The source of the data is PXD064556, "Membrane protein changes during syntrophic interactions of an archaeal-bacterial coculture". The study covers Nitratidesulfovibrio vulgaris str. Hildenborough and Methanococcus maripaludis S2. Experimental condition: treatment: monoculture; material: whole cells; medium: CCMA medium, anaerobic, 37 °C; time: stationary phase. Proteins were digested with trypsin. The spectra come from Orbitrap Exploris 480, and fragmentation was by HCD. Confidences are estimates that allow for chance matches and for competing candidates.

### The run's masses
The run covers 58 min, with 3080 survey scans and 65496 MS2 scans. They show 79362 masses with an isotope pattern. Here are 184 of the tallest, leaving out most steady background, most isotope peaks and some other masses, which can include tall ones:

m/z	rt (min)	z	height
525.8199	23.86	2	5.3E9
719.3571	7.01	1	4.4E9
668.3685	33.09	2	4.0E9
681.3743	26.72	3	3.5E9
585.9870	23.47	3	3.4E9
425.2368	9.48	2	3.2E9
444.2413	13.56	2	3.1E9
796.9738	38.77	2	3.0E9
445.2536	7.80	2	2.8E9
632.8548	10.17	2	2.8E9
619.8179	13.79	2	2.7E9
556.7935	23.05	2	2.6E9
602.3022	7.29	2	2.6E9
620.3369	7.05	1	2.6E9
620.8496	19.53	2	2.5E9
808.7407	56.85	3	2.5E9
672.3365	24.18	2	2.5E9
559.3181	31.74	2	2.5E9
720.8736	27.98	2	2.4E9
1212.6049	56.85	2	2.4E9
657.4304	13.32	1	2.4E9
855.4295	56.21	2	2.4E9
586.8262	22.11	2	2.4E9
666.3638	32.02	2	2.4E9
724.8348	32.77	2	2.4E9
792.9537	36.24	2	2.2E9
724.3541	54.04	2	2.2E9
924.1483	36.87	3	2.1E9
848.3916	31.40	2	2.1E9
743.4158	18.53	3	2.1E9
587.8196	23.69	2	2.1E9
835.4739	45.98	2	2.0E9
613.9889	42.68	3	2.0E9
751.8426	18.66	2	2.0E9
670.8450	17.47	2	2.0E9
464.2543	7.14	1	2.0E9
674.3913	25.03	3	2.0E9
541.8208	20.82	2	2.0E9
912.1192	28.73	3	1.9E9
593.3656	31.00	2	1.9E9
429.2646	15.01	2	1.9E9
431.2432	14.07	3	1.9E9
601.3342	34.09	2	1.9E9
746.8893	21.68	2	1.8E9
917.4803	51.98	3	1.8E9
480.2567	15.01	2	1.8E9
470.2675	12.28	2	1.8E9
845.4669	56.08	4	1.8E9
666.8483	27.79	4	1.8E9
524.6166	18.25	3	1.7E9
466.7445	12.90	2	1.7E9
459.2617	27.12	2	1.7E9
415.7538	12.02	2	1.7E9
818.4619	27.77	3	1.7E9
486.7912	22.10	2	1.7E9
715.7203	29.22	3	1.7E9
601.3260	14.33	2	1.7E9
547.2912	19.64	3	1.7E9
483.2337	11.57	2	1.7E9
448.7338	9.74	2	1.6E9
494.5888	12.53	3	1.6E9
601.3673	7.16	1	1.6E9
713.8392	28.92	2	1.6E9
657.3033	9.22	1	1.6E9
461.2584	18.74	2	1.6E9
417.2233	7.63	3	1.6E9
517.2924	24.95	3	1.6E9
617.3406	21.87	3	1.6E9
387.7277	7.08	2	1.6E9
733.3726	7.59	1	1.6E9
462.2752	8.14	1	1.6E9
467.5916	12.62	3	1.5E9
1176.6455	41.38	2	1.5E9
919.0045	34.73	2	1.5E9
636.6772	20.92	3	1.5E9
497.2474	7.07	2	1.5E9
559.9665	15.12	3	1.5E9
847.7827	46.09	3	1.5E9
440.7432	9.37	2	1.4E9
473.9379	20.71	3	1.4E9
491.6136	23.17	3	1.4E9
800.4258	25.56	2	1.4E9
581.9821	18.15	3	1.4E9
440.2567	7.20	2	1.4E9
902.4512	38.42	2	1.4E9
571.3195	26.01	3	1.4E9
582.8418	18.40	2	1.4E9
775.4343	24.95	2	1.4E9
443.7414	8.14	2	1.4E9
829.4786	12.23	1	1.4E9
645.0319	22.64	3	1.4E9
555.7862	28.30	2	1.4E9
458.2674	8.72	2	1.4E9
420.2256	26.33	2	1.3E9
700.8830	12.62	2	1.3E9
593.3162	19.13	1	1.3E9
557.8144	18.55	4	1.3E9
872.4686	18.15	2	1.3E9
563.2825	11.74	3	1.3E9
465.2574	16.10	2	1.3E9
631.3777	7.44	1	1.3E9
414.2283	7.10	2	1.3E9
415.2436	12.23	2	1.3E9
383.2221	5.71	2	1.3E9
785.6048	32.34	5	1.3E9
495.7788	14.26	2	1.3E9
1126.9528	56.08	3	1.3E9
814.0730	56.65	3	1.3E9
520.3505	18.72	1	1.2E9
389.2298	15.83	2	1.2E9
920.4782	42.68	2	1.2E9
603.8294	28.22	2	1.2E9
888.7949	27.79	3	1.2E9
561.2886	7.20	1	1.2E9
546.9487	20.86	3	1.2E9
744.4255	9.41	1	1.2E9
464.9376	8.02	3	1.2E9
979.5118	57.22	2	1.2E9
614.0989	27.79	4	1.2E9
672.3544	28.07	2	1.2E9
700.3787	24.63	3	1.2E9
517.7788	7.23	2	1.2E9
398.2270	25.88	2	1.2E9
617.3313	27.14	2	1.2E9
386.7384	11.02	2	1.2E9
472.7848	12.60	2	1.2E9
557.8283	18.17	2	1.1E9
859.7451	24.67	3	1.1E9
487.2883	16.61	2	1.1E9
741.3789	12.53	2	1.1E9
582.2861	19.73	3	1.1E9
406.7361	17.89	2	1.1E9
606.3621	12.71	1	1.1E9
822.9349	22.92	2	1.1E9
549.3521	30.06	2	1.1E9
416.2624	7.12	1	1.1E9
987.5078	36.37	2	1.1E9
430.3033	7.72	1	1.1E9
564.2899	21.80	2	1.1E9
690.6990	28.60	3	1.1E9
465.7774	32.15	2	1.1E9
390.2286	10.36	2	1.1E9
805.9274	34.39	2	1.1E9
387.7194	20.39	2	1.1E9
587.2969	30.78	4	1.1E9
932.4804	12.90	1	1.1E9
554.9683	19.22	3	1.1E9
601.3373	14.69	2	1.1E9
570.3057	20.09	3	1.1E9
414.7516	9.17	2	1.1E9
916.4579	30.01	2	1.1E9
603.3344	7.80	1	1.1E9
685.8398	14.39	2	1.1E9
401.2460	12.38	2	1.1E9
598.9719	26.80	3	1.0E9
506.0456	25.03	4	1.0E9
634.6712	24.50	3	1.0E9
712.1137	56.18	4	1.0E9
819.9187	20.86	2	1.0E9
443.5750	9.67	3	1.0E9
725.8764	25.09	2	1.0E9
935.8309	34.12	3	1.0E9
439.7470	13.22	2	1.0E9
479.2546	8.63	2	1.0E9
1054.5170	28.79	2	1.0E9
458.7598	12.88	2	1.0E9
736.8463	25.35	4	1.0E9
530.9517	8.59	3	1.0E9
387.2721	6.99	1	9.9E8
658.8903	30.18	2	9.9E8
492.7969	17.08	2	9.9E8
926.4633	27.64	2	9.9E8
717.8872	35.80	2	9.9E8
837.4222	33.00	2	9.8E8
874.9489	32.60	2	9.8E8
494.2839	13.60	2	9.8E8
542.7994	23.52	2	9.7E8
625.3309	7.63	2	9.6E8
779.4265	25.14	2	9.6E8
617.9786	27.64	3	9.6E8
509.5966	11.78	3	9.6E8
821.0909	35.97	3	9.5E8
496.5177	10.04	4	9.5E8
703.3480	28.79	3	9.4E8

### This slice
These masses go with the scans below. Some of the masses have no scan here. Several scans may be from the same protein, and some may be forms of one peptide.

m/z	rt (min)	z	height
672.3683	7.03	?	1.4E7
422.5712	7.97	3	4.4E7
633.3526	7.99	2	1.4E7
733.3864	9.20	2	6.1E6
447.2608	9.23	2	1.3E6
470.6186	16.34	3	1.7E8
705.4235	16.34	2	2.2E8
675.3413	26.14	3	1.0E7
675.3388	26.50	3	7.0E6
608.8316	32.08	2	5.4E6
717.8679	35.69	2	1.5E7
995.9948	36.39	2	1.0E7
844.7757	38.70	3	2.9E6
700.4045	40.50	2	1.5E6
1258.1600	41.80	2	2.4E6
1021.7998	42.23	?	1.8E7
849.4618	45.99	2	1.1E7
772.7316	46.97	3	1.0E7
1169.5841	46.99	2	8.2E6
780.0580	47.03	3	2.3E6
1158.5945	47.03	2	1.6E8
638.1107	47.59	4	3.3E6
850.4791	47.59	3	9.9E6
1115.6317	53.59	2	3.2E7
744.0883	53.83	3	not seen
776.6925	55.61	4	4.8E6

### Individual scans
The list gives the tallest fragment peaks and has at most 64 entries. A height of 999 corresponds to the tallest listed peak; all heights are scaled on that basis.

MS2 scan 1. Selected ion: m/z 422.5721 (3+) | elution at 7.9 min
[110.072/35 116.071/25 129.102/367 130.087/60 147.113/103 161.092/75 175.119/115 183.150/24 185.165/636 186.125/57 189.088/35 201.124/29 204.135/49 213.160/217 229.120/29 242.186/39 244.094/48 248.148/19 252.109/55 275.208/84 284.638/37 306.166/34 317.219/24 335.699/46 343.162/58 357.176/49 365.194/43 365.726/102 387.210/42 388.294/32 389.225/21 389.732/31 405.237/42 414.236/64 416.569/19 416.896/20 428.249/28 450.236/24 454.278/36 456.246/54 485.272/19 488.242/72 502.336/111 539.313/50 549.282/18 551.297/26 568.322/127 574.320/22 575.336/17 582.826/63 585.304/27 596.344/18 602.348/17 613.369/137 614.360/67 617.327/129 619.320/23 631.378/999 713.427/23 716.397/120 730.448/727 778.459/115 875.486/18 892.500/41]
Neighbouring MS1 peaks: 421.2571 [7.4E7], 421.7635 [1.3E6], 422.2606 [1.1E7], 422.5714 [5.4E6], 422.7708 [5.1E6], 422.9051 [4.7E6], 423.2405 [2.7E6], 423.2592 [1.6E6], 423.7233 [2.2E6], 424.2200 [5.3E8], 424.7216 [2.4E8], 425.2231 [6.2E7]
Peptide: TSGKNPINHIGK
Probability: 99%
Fragment matches: 147.11 is y1, 204.14 is y2, 317.22 is y3, 454.28 is y4, 568.32 is y5, 778.46 is y7, 389.73 is y7^2, 892.50 is y8, 539.31 is y10^2, 582.83 is y11^2, 189.09 is b2, 488.24 is b5, 585.30 is b6, 129.10 is y1-18, 130.09 is y1-17, 186.13 is y2-18, 551.30 is y5-17, 574.32 is y11-17^2, 357.18 is b4-17, 284.64 is b6-17^2, 161.09 is a2, 416.57 is prec-18^3, 416.90 is prec-17^3, 110.07 is Imm-H

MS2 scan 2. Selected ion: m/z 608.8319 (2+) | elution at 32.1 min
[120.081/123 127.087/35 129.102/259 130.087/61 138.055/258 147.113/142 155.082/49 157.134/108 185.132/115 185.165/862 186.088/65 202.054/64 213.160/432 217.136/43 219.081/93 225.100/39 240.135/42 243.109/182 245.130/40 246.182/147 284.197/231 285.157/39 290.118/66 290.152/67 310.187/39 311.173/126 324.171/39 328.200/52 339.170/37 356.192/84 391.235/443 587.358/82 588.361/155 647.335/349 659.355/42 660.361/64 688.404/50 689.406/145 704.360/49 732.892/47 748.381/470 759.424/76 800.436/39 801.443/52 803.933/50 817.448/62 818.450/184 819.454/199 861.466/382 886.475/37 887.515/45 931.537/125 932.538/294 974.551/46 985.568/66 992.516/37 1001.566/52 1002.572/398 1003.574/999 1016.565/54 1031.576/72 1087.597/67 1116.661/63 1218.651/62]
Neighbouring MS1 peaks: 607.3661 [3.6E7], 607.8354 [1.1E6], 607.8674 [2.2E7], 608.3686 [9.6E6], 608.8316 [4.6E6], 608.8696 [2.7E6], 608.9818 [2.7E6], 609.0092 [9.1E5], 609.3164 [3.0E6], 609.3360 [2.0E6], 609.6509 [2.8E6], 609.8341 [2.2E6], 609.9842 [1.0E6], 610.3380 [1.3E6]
Peptide: ANGLITPFRPM
Probability: 99%
Fragment matches: 647.34 is y5, 324.17 is y5^2, 748.38 is y6, 861.47 is y7, 974.55 is y8, 1031.58 is y9, 186.09 is b2, 243.11 is b3, 356.19 is b4, 225.10 is b3-18, 339.17 is b4-17, 328.20 is a4, 284.20 is GLI internal, 285.16 is NGL internal, 120.08 is Imm-F

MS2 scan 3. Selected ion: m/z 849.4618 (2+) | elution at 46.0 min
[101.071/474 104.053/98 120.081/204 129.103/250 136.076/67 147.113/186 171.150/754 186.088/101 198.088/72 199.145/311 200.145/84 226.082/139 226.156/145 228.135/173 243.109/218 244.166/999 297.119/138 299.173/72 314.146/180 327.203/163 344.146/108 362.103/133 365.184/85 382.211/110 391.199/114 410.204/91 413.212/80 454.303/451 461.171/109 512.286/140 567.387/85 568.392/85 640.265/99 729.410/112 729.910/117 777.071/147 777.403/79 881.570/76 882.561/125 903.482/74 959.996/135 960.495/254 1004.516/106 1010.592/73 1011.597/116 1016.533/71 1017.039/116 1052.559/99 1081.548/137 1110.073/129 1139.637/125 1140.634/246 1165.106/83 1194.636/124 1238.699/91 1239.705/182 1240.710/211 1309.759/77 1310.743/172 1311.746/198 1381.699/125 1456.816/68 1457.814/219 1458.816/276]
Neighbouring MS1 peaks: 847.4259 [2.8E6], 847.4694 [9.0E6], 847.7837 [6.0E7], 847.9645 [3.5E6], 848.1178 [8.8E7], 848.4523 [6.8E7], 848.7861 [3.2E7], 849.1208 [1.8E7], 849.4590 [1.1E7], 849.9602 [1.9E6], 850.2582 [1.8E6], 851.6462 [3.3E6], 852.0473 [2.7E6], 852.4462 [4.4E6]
Peptide: IYNILSNIIAEDVAK and a sodium ion in place of a proton (+21.982 Da), position not fixed by the fragments
Probability: 40%
Fragment matches: 147.11 is y1, 1081.55 is y10, 1194.64 is y11, 391.20 is b3, 1381.70 is b12, 129.10 is y1-18, 136.08 is Imm-Y

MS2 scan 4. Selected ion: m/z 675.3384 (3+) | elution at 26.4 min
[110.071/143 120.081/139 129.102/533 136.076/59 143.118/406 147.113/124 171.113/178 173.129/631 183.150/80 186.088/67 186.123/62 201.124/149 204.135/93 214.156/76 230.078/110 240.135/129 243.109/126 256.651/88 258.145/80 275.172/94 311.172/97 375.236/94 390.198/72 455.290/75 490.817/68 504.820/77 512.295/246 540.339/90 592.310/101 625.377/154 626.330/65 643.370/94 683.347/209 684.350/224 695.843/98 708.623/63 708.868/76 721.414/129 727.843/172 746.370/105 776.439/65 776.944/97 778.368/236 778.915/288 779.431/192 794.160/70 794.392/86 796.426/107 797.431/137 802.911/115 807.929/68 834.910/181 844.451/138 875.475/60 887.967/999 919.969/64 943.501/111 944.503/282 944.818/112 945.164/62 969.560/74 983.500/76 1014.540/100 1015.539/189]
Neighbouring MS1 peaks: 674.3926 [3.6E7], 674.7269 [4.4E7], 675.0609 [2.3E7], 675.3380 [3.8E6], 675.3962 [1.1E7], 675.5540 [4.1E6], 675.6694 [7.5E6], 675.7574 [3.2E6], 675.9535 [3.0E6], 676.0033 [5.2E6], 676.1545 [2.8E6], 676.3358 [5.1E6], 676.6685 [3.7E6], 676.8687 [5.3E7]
Compared with scan 2, the neutral mass is about 807.34 Da heavier. Shared peaks include that scan's b2 and b3. Moved by the same mass, divided by the ion's charge: scan 2's y5^2 to 727.84 (y13^2 here).
Peptide: ANGLITPFRPMSM(ox)EATSGK
Probability: 55%
Other candidates: ANGLITPFRPM(ox)SMEATSGK (confidence 35%)
Fragment matches (first sequence): 147.11 is y1, 204.14 is y2, 727.84 is y13^2, 778.37 is y14^2, 834.91 is y15^2, 919.97 is y17^2, 186.09 is b2, 243.11 is b3, 129.10 is y1-18, 186.12 is y2-18, 695.84 is y13-64^2, 746.37 is y14-64^2, 802.91 is y15-64^2, 887.97 is y17-64^2, 120.08 is Imm-F

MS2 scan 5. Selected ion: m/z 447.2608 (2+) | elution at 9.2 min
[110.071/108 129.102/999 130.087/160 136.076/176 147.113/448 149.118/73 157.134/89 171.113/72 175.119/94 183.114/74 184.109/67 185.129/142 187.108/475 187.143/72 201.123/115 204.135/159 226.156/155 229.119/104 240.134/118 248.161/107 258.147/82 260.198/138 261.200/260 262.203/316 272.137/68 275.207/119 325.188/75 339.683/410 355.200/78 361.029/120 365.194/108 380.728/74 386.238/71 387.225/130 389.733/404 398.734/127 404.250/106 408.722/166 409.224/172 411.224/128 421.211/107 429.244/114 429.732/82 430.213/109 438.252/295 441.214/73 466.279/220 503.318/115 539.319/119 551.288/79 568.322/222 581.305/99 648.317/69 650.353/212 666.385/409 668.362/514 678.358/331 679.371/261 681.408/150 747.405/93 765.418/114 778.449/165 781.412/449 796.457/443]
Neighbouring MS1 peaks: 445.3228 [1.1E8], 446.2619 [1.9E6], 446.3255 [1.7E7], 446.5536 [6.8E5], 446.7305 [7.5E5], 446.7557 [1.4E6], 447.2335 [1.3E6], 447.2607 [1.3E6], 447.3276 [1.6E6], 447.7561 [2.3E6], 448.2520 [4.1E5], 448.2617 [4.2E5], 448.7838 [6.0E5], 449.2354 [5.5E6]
Peptide: NPINHIGK as its M+1 isotope
Probability: 85%
Other candidates: NIYVKEK (confidence 5%)
Fragment matches (first sequence): 147.11 is y1, 204.14 is y2, 568.32 is y5, 681.41 is y6, 778.45 is y7, 389.73 is y7^2, 325.19 is b3, 129.10 is y1-18, 130.09 is y1-17, 187.11 is y2-17, 551.29 is y5-17, 184.11 is a2, 365.19 is INH internal, 110.07 is Imm-H

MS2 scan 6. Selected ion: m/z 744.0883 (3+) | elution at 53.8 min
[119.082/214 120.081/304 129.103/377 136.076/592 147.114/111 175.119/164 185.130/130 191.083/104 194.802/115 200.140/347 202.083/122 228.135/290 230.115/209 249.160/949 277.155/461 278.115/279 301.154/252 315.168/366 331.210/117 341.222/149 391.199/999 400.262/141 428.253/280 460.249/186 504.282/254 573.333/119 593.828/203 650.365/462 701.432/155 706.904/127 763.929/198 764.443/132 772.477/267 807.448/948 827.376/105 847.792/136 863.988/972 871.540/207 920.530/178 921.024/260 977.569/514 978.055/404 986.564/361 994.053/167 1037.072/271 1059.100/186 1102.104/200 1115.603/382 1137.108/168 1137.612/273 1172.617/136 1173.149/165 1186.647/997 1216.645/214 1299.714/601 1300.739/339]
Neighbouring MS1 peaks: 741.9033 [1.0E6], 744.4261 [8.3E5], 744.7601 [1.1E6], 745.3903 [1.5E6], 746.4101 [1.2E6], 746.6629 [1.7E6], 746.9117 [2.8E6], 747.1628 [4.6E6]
Peptide: IYNILSNIIAEDVAKIEGVR
Probability: 99%
Fragment matches: 175.12 is y1, 331.21 is y3, 460.25 is y4, 573.33 is y5, 701.43 is y6, 772.48 is y7, 871.54 is y8, 986.56 is y9, 1115.60 is y10, 1186.65 is y11, 593.83 is y11^2, 1299.71 is y12, 650.37 is y12^2, 706.90 is y13^2, 763.93 is y14^2, 807.45 is y15^2, 863.99 is y16^2, 920.53 is y17^2, 977.57 is y18^2, 1059.10 is y19^2, 277.16 is b2, 391.20 is b3, 504.28 is b4, 249.16 is a2, 185.13 is IA internal, 200.14 is AK internal, 202.08 is SN internal, 228.14 is NI internal, 278.12 is YN internal, 315.17 is LSN internal, 428.25 is NILS internal, 136.08 is Imm-Y, 921.02 is y17^2 13C

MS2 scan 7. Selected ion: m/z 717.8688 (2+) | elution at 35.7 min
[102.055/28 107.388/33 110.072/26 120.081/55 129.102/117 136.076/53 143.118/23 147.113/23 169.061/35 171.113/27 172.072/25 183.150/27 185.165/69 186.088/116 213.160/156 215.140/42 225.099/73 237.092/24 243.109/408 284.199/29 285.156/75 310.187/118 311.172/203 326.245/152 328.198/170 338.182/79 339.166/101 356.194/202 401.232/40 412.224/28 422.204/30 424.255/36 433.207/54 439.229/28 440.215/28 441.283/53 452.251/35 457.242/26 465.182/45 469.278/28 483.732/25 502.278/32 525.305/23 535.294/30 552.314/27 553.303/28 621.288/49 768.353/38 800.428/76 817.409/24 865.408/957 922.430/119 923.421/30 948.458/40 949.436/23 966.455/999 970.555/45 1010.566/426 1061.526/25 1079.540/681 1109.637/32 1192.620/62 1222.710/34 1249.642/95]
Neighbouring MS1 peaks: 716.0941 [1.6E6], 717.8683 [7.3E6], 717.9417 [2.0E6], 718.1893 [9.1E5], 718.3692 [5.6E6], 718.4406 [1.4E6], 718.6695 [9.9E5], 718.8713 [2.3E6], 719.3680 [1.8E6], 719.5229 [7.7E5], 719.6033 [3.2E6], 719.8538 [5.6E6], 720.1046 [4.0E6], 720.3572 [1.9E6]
Relative to scan 2, this peptide measures about 218.07 Da heavier. Recurring here: that scan's b2, b3 and b4. Moved by the same mass, divided by the ion's charge: scan 2's y5 to 865.41 (y7 here), y5^2 to 433.21 (y7^2 here), y6 to 966.46 (y8 here), y7 to 1079.54 (y9 here), y8 to 1192.62 (y10 here).
Peptide: ANGLITPFRPMSM
Probability: 99%
Fragment matches: 237.09 is y2, 465.18 is y4, 621.29 is y5, 768.35 is y6, 865.41 is y7, 433.21 is y7^2, 966.46 is y8, 483.73 is y8^2, 1079.54 is y9, 1192.62 is y10, 1249.64 is y11, 186.09 is b2, 243.11 is b3, 356.19 is b4, 469.28 is b5, 970.56 is b9, 949.44 is y8-17, 1061.53 is y9-18, 169.06 is b2-17, 225.10 is b3-18, 338.18 is b4-18, 339.17 is b4-17, 452.25 is b5-17, 552.31 is b6-18, 553.30 is b6-17, 525.31 is b10-18^2, 328.20 is a4, 441.28 is a5, 143.12 is GL-28 internal, 171.11 is GL internal, 172.07 is NG internal, 215.14 is IT internal, 284.20 is GLI internal, 285.16 is NGL internal, 401.23 is PFR internal, 502.28 is TPFR internal, 120.08 is Imm-F

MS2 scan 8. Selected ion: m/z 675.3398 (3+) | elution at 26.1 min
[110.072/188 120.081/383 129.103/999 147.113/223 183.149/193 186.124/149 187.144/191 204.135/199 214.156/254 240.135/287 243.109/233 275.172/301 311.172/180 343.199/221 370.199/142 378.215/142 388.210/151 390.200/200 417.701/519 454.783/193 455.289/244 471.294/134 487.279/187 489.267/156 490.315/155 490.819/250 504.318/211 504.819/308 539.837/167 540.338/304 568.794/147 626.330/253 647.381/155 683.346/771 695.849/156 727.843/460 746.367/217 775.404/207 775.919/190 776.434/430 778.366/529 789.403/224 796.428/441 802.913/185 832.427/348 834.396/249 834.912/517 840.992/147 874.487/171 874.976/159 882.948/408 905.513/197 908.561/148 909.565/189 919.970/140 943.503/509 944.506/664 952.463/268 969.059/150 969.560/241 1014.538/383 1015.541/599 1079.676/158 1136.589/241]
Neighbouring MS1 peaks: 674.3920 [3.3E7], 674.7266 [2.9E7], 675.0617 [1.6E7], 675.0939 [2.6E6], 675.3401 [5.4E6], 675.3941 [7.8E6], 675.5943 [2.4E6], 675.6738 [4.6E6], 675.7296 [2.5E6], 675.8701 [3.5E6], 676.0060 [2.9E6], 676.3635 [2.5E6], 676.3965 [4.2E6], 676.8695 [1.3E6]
Relative to scan 7, this peptide measures about 589.27 Da heavier. Shared peaks include that scan's b3. Shifted by that mass, divided by the ion's charge: scan 7's y7^2 to 727.84 (y13^2 here), y8^2 to 778.37 (y14^2 here).
Peptide: ANGLITPFRPMSM(ox)EATSGK
Probability: 65%
Other candidates: ANGLITPFRPM(ox)SMEATSGK (confidence 25%)
Fragment matches (first sequence): 147.11 is y1, 204.14 is y2, 727.84 is y13^2, 778.37 is y14^2, 834.91 is y15^2, 919.97 is y17^2, 243.11 is b3, 129.10 is y1-18, 186.12 is y2-18, 695.85 is y13-64^2, 746.37 is y14-64^2, 802.91 is y15-64^2, 120.08 is Imm-F

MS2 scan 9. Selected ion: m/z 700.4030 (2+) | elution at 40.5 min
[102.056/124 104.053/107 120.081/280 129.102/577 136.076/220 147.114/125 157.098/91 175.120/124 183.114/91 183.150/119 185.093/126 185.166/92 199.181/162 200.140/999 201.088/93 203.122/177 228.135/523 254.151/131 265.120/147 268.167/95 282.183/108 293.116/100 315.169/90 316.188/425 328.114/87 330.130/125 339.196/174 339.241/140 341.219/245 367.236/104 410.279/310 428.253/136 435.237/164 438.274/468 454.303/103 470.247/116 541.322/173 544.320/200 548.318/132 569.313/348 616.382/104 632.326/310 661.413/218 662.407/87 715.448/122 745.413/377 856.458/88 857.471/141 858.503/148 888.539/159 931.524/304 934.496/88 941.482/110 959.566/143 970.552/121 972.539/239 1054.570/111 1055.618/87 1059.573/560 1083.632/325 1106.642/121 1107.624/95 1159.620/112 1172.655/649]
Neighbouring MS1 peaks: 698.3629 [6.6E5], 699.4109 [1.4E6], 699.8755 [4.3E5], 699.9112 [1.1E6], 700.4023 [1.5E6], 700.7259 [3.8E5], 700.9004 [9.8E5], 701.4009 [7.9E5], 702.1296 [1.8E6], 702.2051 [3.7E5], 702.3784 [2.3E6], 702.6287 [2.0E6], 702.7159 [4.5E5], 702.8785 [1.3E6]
Peptide: NILSNIIAEDVAK
Probability: 90%
Fragment matches: 147.11 is y1, 632.33 is y6, 745.41 is y7, 858.50 is y8, 972.54 is y9, 1059.57 is y10, 1172.66 is y11, 228.14 is b2, 341.22 is b3, 428.25 is b4, 129.10 is y1-18, 200.14 is a2, 315.17 is LSN internal, 102.06 is Imm-E

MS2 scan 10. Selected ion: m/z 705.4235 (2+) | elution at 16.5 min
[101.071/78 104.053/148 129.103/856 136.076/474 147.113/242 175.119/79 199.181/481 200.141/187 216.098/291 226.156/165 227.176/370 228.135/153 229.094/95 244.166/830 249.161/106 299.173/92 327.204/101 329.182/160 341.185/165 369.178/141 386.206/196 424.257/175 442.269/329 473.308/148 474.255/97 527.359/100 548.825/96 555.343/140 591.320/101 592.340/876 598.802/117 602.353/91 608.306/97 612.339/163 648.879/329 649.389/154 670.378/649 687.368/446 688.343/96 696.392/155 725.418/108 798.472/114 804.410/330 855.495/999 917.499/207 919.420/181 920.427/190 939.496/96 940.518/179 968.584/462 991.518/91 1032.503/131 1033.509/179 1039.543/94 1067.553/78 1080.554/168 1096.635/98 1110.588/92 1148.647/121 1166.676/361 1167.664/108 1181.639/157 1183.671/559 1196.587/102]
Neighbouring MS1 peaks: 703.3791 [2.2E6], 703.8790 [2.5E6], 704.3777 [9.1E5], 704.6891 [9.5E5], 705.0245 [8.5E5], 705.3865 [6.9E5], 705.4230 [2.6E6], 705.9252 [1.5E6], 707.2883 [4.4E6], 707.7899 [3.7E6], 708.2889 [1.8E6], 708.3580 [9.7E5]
Peptide: ILSQIGKPVTEPK
Probability: 99%
Fragment matches: 147.11 is y1, 244.17 is y2, 474.26 is y4, 670.38 is y6, 798.47 is y7, 855.50 is y8, 968.58 is y9, 1096.64 is y10, 548.83 is y10^2, 1183.67 is y11, 592.34 is y11^2, 648.88 is y12^2, 227.18 is b2, 442.27 is b4, 555.34 is b5, 1166.68 is b11, 129.10 is y1-18, 226.16 is y2-18, 424.26 is b4-18, 199.18 is a2, 527.36 is a5, 216.10 is SQ internal, 299.17 is QIG internal, 329.18 is LSQ internal, 386.21 is SQIG internal, 101.07 is Imm-Q

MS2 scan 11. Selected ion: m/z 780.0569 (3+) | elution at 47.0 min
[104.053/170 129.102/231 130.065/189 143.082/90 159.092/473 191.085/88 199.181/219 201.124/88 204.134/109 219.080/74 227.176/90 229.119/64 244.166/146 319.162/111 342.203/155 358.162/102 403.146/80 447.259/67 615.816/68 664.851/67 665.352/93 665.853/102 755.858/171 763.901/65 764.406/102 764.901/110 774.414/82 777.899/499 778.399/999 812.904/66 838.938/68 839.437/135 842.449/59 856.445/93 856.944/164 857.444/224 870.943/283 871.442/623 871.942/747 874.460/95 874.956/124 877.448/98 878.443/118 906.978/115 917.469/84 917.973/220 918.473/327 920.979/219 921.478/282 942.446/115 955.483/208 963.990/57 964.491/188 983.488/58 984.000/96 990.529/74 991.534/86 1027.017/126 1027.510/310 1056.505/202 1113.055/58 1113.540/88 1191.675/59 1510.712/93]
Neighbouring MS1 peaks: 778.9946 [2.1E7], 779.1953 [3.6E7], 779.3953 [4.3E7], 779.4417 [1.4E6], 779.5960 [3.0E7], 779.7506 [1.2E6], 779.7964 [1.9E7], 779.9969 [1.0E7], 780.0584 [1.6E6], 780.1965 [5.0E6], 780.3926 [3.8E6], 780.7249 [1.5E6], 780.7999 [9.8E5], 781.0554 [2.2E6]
Peptide: ILDIEMIPENGFELEELSPK plus a sodium ion in place of a proton (+21.982 Da), site not determined
Probability: 40%
Fragment matches: 244.17 is y2, 1510.71 is y13, 755.86 is y13^2, 942.45 is y16^2, 1056.51 is y18^2, 1113.06 is y19^2, 227.18 is b2, 342.20 is b3, 129.10 is y1-18, 199.18 is a2, 104.05 is Imm-M

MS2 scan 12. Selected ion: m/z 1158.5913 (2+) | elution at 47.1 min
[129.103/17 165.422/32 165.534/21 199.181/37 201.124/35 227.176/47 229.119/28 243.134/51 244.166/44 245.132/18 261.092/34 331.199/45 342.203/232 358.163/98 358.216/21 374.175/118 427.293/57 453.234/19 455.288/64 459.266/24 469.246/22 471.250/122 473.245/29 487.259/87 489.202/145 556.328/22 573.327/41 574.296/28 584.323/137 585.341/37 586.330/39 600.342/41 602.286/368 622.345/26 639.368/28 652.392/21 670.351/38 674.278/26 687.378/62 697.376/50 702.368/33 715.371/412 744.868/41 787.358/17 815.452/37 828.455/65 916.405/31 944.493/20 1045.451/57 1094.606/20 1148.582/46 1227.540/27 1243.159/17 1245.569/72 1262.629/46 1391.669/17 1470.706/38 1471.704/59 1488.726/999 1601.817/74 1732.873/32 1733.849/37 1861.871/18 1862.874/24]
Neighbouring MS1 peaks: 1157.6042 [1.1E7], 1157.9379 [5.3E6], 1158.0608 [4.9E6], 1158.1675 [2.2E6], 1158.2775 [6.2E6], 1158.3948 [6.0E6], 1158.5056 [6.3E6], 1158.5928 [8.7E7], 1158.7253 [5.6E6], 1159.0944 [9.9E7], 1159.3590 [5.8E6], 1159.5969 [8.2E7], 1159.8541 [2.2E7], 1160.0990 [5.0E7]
Peptide: ILDIEMIPENGFELEELSPK
Probability: 99%
Fragment matches: 244.17 is y2, 331.20 is y3, 573.33 is y5, 702.37 is y6, 815.45 is y7, 944.49 is y8, 1148.58 is y10, 1262.63 is y11, 1391.67 is y12, 1488.73 is y13, 744.87 is y13^2, 1601.82 is y14, 227.18 is b2, 342.20 is b3, 455.29 is b4, 584.32 is b5, 715.37 is b6, 828.46 is b7, 129.10 is y1-18, 1470.71 is y13-18, 1471.70 is y13-17, 199.18 is a2, 427.29 is a4, 687.38 is a6, 201.12 is LS internal, 229.12 is LD internal, 243.13 is IE internal, 245.13 is MI internal, 261.09 is EM internal, 358.16 is DIE internal, 374.18 is IEM internal, 471.25 is LDIE internal, 487.26 is IEMI internal, 489.20 is DIEM internal, 674.28 is PENGFE internal

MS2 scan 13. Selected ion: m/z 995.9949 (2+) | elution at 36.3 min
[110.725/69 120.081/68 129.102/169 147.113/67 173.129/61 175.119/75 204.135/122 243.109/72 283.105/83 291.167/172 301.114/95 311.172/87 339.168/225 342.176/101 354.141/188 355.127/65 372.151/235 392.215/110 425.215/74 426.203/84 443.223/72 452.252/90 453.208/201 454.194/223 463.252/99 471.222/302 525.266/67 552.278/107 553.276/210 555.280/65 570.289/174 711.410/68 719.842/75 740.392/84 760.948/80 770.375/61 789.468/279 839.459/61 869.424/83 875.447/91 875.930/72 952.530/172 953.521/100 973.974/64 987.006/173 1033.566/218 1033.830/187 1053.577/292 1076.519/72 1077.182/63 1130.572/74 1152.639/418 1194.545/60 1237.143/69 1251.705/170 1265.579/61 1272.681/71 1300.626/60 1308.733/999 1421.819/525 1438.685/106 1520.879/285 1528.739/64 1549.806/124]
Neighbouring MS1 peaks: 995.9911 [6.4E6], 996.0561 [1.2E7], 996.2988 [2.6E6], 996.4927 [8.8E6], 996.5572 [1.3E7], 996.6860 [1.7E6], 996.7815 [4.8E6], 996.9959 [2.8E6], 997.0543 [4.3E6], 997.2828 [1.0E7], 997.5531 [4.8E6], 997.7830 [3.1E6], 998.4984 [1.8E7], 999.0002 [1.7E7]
Peptide: AN(-nh3)GLITPFRPMSMEATSGK
Probability: 55%
Fragment matches: 147.11 is y1, 204.14 is y2, 291.17 is y3, 392.22 is y4, 463.25 is y5, 1438.69 is y13, 719.84 is y13^2, 770.38 is y14^2, 339.17 is b4, 452.25 is b5, 953.52 is b9, 1528.74 is b14, 129.10 is y1-18, 311.17 is a4, 120.08 is Imm-F

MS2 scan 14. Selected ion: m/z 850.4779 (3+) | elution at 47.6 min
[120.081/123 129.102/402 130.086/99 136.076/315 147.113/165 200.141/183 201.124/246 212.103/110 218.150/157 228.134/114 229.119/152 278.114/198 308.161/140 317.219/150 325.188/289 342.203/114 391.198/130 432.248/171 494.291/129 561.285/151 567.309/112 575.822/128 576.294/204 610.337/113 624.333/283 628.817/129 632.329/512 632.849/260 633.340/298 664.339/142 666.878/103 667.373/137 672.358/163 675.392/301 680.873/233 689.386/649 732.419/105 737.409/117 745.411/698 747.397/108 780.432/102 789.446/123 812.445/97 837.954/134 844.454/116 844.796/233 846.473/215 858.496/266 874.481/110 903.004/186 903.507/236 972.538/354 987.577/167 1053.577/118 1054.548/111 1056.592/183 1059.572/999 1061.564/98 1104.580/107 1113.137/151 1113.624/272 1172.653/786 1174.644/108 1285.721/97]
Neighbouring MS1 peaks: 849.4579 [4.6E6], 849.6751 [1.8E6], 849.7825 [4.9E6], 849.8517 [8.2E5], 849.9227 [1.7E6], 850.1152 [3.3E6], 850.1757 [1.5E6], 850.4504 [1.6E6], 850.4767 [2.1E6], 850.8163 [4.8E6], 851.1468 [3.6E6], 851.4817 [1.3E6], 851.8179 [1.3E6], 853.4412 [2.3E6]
Compared with scan 9, this peptide measures about 1149.62 Da heavier. The peaks in common include scan 9's y1, y6, y7, y8, y9, y10 and y11.
Peptide: NPINHIGKIYNILSNIIAEDVAK
Probability: 99%
Fragment matches: 147.11 is y1, 218.15 is y2, 317.22 is y3, 432.25 is y4, 561.29 is y5, 632.33 is y6, 745.41 is y7, 858.50 is y8, 972.54 is y9, 1059.57 is y10, 1172.65 is y11, 212.10 is b2, 325.19 is b3, 576.29 is b5, 987.58 is b9, 494.29 is b9^2, 575.82 is b10^2, 632.85 is b11^2, 789.45 is b14^2, 846.47 is b15^2, 903.00 is b16^2, 129.10 is y1-18, 130.09 is y1-17, 200.14 is y2-18, 201.12 is y2-17, 308.16 is b3-17, 567.31 is b10-17^2, 624.33 is b11-17^2, 680.87 is b12-17^2, 737.41 is b13-17^2, 780.43 is b14-18^2, 837.95 is b15-17^2, 844.80 is prec-17^3, 228.13 is IN internal, 278.11 is YN internal, 391.20 is IYN internal, 136.08 is Imm-Y, 903.51 is b16^2 13C

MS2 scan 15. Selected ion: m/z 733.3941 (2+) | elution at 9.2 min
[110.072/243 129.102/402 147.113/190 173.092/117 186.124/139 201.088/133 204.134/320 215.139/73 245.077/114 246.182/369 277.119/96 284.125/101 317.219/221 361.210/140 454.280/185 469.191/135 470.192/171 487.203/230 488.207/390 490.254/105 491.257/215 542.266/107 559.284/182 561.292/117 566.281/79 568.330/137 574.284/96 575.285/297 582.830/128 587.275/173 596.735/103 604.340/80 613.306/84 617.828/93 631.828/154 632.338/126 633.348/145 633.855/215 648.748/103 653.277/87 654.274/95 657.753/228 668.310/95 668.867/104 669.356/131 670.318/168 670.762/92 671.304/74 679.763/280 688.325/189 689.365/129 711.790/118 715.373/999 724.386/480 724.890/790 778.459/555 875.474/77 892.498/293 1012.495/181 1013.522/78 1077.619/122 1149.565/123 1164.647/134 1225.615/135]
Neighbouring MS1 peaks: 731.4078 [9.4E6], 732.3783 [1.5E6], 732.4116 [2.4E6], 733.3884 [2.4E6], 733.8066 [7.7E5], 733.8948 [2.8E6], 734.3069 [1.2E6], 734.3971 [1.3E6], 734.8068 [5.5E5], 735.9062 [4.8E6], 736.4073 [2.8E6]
Against scan 1, the neutral mass is about 200.08 Da heavier. The peaks in common include scan 1's y1, y2, y3, y4, y5, y7, y8 and y11^2. Moved by the same mass: scan 1's b5 to 688.33 (b7 here).
Peptide: EATSGKNPINHIGK
Probability: 99%
Fragment matches: 147.11 is y1, 204.13 is y2, 317.22 is y3, 454.28 is y4, 568.33 is y5, 778.46 is y7, 892.50 is y8, 1077.62 is y10, 1164.65 is y11, 582.83 is y11^2, 633.35 is y12^2, 668.87 is y13^2, 201.09 is b2, 574.28 is b6, 688.33 is b7, 1012.50 is b10, 1149.57 is b11, 575.29 is b11^2, 631.83 is b12^2, 129.10 is y1-18, 186.12 is y2-18, 875.47 is y8-17, 284.13 is b3-18, 670.32 is b7-18, 671.30 is b7-17, 566.28 is b11-18^2, 173.09 is a2, 724.39 is prec-18^2, 724.89 is prec-17^2, 110.07 is Imm-H, 633.86 is y12^2 13C

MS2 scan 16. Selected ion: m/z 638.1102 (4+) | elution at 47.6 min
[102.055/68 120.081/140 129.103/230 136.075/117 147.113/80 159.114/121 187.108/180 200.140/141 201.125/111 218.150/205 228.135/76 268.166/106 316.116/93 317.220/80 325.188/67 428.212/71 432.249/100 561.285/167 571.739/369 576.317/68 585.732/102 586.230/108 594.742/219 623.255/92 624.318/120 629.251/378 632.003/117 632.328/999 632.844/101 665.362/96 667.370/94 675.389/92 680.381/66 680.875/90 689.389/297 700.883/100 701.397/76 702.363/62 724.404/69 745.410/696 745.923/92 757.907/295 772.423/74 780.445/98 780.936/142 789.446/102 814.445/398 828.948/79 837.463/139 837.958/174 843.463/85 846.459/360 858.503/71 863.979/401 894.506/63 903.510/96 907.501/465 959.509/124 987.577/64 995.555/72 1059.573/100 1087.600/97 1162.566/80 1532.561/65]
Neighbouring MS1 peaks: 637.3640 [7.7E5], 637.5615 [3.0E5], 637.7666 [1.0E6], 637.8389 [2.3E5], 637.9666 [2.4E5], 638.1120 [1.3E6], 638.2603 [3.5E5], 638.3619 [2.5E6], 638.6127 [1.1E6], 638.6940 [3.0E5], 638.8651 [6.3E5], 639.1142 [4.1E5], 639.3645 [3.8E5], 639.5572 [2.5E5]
Same neutral mass as scan 14, in a different charge state and at about the same time. Shared peaks include scan 14's y2, y3, y4, y5, y6, y7, y8 and y10.
Peptide: NPINHIGKIYNILSNIIAEDVAK
Probability: 99%
Fragment matches: 147.11 is y1, 218.15 is y2, 317.22 is y3, 159.11 is y3^2, 432.25 is y4, 561.29 is y5, 632.33 is y6, 745.41 is y7, 858.50 is y8, 1059.57 is y10, 325.19 is b3, 987.58 is b9, 632.84 is b11^2, 689.39 is b12^2, 745.92 is b13^2, 789.45 is b14^2, 129.10 is y1-18, 200.14 is y2-18, 201.13 is y2-17, 680.38 is b12-18^2, 680.88 is b12-17^2, 780.45 is b14-18^2, 780.94 is b14-17^2, 837.46 is b15-18^2, 837.96 is b15-17^2, 894.51 is b16-17^2, 228.14 is IN internal, 316.12 is AED internal, 102.06 is Imm-E, 136.08 is Imm-Y

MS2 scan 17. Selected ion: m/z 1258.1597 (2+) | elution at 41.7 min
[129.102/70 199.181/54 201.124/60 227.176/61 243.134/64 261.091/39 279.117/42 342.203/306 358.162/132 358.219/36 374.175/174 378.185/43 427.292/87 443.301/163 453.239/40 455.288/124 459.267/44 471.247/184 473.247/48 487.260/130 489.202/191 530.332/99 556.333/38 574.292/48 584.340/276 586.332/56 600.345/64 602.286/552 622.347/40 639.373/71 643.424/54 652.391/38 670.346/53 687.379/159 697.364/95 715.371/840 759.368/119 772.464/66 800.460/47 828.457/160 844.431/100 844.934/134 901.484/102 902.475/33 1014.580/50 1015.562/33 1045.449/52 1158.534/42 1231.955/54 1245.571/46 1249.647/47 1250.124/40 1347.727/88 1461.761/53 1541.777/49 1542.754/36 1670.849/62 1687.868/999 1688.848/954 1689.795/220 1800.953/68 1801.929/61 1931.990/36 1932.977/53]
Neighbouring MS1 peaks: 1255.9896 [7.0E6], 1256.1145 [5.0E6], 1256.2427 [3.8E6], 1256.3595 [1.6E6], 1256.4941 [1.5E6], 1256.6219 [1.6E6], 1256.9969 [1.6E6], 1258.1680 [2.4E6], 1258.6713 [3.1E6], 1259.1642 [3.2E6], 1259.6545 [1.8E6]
Relative to scan 12, the neutral mass is about 199.14 Da heavier. The peaks in common include that scan's b2, b3, b4, b6 and b7. Shifted by that mass: that scan's y2 to 443.30 (y4 here), y3 to 530.33 (y5 here), y5 to 772.46 (y7 here), y7 to 1014.58 (y9 here), y10 to 1347.73 (y12 here).
Peptide: ILDIEMIPENGFELEELSPKAK
Probability: 99%
Fragment matches: 443.30 is y4, 530.33 is y5, 643.42 is y6, 772.46 is y7, 901.48 is y8, 1014.58 is y9, 1347.73 is y12, 1461.76 is y13, 1687.87 is y15, 844.43 is y15^2, 1800.95 is y16, 1931.99 is y17, 227.18 is b2, 342.20 is b3, 455.29 is b4, 584.34 is b5, 715.37 is b6, 828.46 is b7, 129.10 is y1-18, 201.12 is y2-17, 1670.85 is y15-17, 697.36 is b6-18, 199.18 is a2, 427.29 is a4, 556.33 is a5, 687.38 is a6, 800.46 is a7, 1249.65 is prec-17^2, 243.13 is IE internal, 261.09 is EM internal, 358.16 is DIE internal, 374.18 is IEM internal, 471.25 is LDIE internal, 487.26 is IEMI internal, 489.20 is DIEM internal, 844.93 is y15^2 13C

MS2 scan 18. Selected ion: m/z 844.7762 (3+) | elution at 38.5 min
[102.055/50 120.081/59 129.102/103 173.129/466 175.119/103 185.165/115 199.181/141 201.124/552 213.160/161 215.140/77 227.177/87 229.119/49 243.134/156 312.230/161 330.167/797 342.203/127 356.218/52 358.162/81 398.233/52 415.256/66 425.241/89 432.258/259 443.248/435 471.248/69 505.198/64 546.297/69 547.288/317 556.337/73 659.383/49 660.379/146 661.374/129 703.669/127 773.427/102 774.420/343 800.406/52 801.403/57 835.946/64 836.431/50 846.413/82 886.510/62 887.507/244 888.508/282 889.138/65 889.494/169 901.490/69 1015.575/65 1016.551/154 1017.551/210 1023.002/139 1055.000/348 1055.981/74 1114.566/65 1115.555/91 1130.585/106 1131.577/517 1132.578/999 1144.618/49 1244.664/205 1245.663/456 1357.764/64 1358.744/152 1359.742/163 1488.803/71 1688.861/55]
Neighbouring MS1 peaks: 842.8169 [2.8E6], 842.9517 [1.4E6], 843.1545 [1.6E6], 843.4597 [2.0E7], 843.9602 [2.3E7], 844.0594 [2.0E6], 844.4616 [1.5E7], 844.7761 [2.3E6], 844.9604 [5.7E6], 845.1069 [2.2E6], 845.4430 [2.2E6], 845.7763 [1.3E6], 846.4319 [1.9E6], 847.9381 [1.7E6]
Peptide: WHIDYLLEFSNVKEVNVTLGR
Probability: 20%
Other candidates: ILDIEM(ox)IPENGFELEELSPKAK as its M+1 isotope (confidence 10%)
Fragment matches (first sequence): 175.12 is y1, 659.38 is y6, 358.16 is b5^2, 471.25 is b7^2, 102.06 is Imm-E, 120.08 is Imm-F

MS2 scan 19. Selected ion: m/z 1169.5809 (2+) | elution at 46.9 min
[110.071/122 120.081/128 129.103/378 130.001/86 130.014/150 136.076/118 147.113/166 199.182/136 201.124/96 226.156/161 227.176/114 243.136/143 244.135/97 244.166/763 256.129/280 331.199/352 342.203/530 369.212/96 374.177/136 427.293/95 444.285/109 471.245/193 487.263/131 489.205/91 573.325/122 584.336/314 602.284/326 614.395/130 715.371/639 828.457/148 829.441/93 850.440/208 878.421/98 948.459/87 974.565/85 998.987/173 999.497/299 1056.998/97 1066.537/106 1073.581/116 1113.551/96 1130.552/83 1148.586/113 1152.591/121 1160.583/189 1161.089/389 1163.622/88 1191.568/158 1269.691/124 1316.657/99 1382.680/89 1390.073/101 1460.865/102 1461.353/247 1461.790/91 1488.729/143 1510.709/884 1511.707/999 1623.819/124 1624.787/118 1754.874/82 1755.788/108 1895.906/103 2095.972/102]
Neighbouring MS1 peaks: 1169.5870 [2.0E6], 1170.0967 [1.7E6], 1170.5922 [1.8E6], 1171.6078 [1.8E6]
Relative to scan 12, this peptide measures about 21.98 Da heavier. Shared peaks include scan 12's b3, b5, b6, b7, y2, y3, y5 and y10. Moved by the same mass: that scan's y13 to 1510.71.
Peptide: ILDIEMIPENGFELEELSPK, carrying a sodium ion in place of a proton (+21.982 Da) at an undetermined site
Probability: 90%
Fragment matches: 147.11 is y1, 244.17 is y2, 331.20 is y3, 444.29 is y4, 573.33 is y5, 1148.59 is y10, 1510.71 is y13, 998.99 is y17^2, 227.18 is b2, 342.20 is b3, 584.34 is b5, 715.37 is b6, 828.46 is b7, 129.10 is y1-18, 226.16 is y2-18, 199.18 is a2, 1160.58 is prec-18^2, 201.12 is LS internal, 243.14 is IE internal, 374.18 is IEM internal, 471.25 is LDIE internal, 487.26 is IEMI internal, 489.21 is DIEM internal, 120.08 is Imm-F, 999.50 is y17^2 13C, 1161.09 is prec-18^2 13C, 1511.71 is y13 13C

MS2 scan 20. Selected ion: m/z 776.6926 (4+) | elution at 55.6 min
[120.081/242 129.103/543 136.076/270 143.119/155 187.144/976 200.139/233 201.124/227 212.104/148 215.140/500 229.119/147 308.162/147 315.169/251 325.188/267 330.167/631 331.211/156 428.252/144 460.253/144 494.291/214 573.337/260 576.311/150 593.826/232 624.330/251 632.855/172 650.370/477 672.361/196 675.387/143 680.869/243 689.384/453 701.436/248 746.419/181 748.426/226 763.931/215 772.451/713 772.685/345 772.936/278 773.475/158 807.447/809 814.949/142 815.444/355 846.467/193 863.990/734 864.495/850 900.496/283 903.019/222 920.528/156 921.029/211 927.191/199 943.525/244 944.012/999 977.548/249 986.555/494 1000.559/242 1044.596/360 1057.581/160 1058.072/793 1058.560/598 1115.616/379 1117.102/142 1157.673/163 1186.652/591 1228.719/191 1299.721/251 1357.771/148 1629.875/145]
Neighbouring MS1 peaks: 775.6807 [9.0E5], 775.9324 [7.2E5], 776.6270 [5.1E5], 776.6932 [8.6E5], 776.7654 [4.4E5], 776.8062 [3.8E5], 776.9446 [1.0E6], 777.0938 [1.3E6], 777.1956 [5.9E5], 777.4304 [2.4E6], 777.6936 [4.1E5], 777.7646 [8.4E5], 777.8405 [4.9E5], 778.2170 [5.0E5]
Relative to scan 14, this peptide measures about 554.33 Da heavier. Shared peaks include scan 14's b2, b3, b9^2, b11^2, b15^2 and b16^2. Shifted by that mass: that scan's y1 to 701.44 (y6 here), y4 to 986.56 (y9 here), y5 to 1115.62 (y10 here), y6 to 1186.65 (y11 here), y7 to 1299.72 (y12 here).
Peptide: NPINHIGKIYNILSNIIAEDVAKIEGVR
Probability: 99%
Fragment matches: 331.21 is y3, 460.25 is y4, 573.34 is y5, 701.44 is y6, 986.56 is y9, 1115.62 is y10, 1186.65 is y11, 593.83 is y11^2, 1299.72 is y12, 650.37 is y12^2, 763.93 is y14^2, 807.45 is y15^2, 863.99 is y16^2, 920.53 is y17^2, 977.55 is y18^2, 927.19 is y25^3, 212.10 is b2, 325.19 is b3, 689.38 is b6, 494.29 is b9^2, 632.86 is b11^2, 846.47 is b15^2, 903.02 is b16^2, 1117.10 is b20^2, 308.16 is b3-17, 624.33 is b11-17^2, 680.87 is b12-17^2, 200.14 is AK internal, 201.12 is LS internal, 315.17 is LSN internal, 428.25 is NILS internal, 136.08 is Imm-Y, 864.50 is y16^2 13C, 921.03 is y17^2 13C
Further peaks fit a co-eluting peptide: TLDISAVSNAQAIADEVEKILK, charge 3, m/z 776.76; its peaks: 215.14 is b2, 330.17 is b3, 1044.60 is y9, 1157.67 is y10, 1228.72 is y11

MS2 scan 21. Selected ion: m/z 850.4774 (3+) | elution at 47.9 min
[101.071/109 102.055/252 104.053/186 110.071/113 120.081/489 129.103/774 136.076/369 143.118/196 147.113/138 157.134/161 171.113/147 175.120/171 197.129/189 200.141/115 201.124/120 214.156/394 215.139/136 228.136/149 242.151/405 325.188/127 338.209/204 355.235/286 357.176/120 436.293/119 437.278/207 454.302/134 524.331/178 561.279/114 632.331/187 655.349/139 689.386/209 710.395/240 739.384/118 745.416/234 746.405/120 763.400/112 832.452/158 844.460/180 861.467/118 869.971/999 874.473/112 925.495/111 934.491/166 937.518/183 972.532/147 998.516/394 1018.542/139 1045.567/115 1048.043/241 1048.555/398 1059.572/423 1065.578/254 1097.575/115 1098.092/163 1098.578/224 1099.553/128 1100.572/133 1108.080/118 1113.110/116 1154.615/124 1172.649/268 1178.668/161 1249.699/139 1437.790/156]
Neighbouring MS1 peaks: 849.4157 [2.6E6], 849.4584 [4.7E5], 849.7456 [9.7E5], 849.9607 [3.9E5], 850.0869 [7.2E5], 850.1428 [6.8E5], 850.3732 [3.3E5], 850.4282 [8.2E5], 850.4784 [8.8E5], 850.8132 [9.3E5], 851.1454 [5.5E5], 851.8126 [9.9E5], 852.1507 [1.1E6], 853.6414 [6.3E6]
Same neutral mass as scan 16, in a different charge state and at about the same time. Recurring here: that scan's b3, y1, y5, y6, y7 and y10.
Peptide: NPINHIGKIYNILSNIIAEDVAK
Probability: 99%
Fragment matches: 147.11 is y1, 561.28 is y5, 632.33 is y6, 745.42 is y7, 972.53 is y9, 1059.57 is y10, 1172.65 is y11, 1113.11 is y20^2, 325.19 is b3, 689.39 is b6, 746.41 is b7, 874.47 is b8, 129.10 is y1-18, 200.14 is y2-18, 201.12 is y2-17, 1108.08 is b20-18^2, 844.46 is prec-18^3, 102.06 is Imm-E, 110.07 is Imm-H, 136.08 is Imm-Y
Further peaks fit a co-eluting peptide: QIIVVGAEPGFSTAIQNIADHVIR, charge 3, m/z 850.13; its peaks: 175.12 is y1, 242.15 is b2, 355.24 is b3, 454.30 is b4, 524.33 is y4, 710.40 is y6, 937.52 is y8, 1065.58 is y9, 1178.67 is y10, 1249.70 is y11, 1437.79 is y13

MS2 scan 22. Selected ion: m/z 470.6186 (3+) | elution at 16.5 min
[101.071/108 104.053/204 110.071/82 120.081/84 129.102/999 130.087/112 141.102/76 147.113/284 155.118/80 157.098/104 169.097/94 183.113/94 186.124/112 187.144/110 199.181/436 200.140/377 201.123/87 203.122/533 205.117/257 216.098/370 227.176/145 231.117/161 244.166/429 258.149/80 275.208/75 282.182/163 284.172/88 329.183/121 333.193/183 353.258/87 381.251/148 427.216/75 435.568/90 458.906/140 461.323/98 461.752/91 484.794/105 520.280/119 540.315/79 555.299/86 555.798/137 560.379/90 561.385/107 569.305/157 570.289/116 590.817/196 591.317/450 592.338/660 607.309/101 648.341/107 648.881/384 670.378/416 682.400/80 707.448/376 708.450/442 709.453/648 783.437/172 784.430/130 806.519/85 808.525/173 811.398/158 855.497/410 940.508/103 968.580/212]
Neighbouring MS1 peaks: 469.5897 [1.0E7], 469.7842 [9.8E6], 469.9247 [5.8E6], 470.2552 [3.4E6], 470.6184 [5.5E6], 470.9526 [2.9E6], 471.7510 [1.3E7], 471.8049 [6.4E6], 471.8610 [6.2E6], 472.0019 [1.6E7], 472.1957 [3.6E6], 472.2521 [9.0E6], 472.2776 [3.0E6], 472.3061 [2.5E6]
The same neutral mass as scan 10, in a different charge state and at about the same time. Recurring here: scan 10's b2, y1, y2, y6, y8, y9, y11^2 and y12^2.
Peptide: ILSQIGKPVTEPK
Probability: 99%
Fragment matches: 147.11 is y1, 244.17 is y2, 670.38 is y6, 855.50 is y8, 968.58 is y9, 484.79 is y9^2, 592.34 is y11^2, 648.88 is y12^2, 227.18 is b2, 129.10 is y1-18, 130.09 is y1-17, 540.32 is y10-17^2, 199.18 is a2, 329.18 is LSQ internal, 427.22 is PVTE internal, 101.07 is Imm-Q

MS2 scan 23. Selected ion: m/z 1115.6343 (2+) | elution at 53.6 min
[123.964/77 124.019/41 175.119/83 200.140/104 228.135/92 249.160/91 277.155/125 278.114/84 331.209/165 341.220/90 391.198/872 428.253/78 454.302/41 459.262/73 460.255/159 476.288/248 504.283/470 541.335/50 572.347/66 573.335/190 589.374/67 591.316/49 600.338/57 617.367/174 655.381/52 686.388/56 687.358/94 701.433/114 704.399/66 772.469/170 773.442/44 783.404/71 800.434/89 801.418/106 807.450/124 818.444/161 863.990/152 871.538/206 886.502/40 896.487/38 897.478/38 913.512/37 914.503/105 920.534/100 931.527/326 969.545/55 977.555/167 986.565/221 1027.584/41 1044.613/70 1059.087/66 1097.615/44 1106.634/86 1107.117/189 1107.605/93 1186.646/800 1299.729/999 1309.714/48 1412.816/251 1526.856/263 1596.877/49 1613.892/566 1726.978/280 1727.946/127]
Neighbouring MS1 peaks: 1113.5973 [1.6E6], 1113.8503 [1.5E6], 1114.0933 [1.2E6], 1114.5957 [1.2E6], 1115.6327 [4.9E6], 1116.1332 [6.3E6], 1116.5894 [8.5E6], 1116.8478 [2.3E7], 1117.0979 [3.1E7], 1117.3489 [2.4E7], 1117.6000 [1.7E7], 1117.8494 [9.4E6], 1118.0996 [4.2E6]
The same neutral mass as scan 6, in a different charge state and at about the same time. The peaks in common include that scan's y9, y11, y12, y15^2, y16^2, y17^2, y18^2 and y19^2.
Peptide: IYNILSNIIAEDVAKIEGVR
Probability: 99%
Fragment matches: 175.12 is y1, 331.21 is y3, 460.26 is y4, 573.34 is y5, 701.43 is y6, 772.47 is y7, 871.54 is y8, 986.57 is y9, 1186.65 is y11, 1299.73 is y12, 1412.82 is y13, 1526.86 is y14, 1613.89 is y15, 807.45 is y15^2, 1726.98 is y16, 863.99 is y16^2, 920.53 is y17^2, 977.56 is y18^2, 1059.09 is y19^2, 277.16 is b2, 391.20 is b3, 504.28 is b4, 617.37 is b5, 704.40 is b6, 818.44 is b7, 931.53 is b8, 1044.61 is b9, 969.55 is y9-17, 1596.88 is y15-17, 600.34 is b5-17, 686.39 is b6-18, 800.43 is b7-18, 801.42 is b7-17, 913.51 is b8-18, 914.50 is b8-17, 1027.58 is b9-17, 249.16 is a2, 476.29 is a4, 589.37 is a5, 1106.63 is prec-18^2, 1107.12 is prec-17^2, 200.14 is AK internal, 228.14 is NI internal, 278.11 is YN internal, 341.22 is NIL internal, 428.25 is NILS internal

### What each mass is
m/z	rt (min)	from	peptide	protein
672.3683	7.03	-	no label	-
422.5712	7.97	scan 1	TSGKNPINHIGK	mat
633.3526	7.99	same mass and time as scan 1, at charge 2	TSGKNPINHIGK	mat
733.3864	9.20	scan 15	EATSGKNPINHIGK	mat
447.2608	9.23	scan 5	NPINHIGK as its M+1 isotope	mat
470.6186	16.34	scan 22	ILSQIGKPVTEPK	mat
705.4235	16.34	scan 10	ILSQIGKPVTEPK	mat
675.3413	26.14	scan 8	ANGLITPFRPMSM(ox)EATSGK (site uncertain)	mat
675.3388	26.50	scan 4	ANGLITPFRPMSM(ox)EATSGK (site uncertain)	mat
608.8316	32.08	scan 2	ANGLITPFRPM	mat
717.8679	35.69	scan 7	ANGLITPFRPMSM	mat
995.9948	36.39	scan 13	AN(-nh3)GLITPFRPMSMEATSGK (uncertain)	mat, if the peptide is right
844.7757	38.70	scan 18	WHIDYLLEFSNVKEVNVTLGR (only a guess)	-
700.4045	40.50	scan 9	NILSNIIAEDVAK	mat
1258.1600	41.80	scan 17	ILDIEMIPENGFELEELSPKAK	mat
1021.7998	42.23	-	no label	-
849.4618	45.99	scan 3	IYNILSNIIAEDVAK with a sodium ion in place of a proton (+21.982 Da); the site is not settled (only a guess)	mat, if the peptide is right
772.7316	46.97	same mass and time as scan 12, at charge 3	ILDIEMIPENGFELEELSPK	mat
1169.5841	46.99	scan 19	ILDIEMIPENGFELEELSPK with a sodium ion in place of a proton (+21.982 Da) (unlocalised)	mat
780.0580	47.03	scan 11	ILDIEMIPENGFELEELSPK and a sodium ion in place of a proton (+21.982 Da), position not fixed by the fragments (only a guess)	mat, if the peptide is right
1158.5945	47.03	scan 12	ILDIEMIPENGFELEELSPK	mat
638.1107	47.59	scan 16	NPINHIGKIYNILSNIIAEDVAK	mat
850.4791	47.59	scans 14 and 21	NPINHIGKIYNILSNIIAEDVAK	mat
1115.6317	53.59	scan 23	IYNILSNIIAEDVAKIEGVR	mat
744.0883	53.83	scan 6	IYNILSNIIAEDVAKIEGVR	mat
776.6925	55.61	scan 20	NPINHIGKIYNILSNIIAEDVAKIEGVR	mat

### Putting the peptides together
- Scans 1, 2, 4, 5, 6, 7, 8, 9, 10, 12, 14, 15, 16, 17, 19, 20, 21, 22 and 23: 13 peptides of S-adenosylmethionine synthase (mat, P0CW63). These scans cover residues 294-340 and 346-380 of its 405 residues. Scans 3, 11 and 13 may belong here too.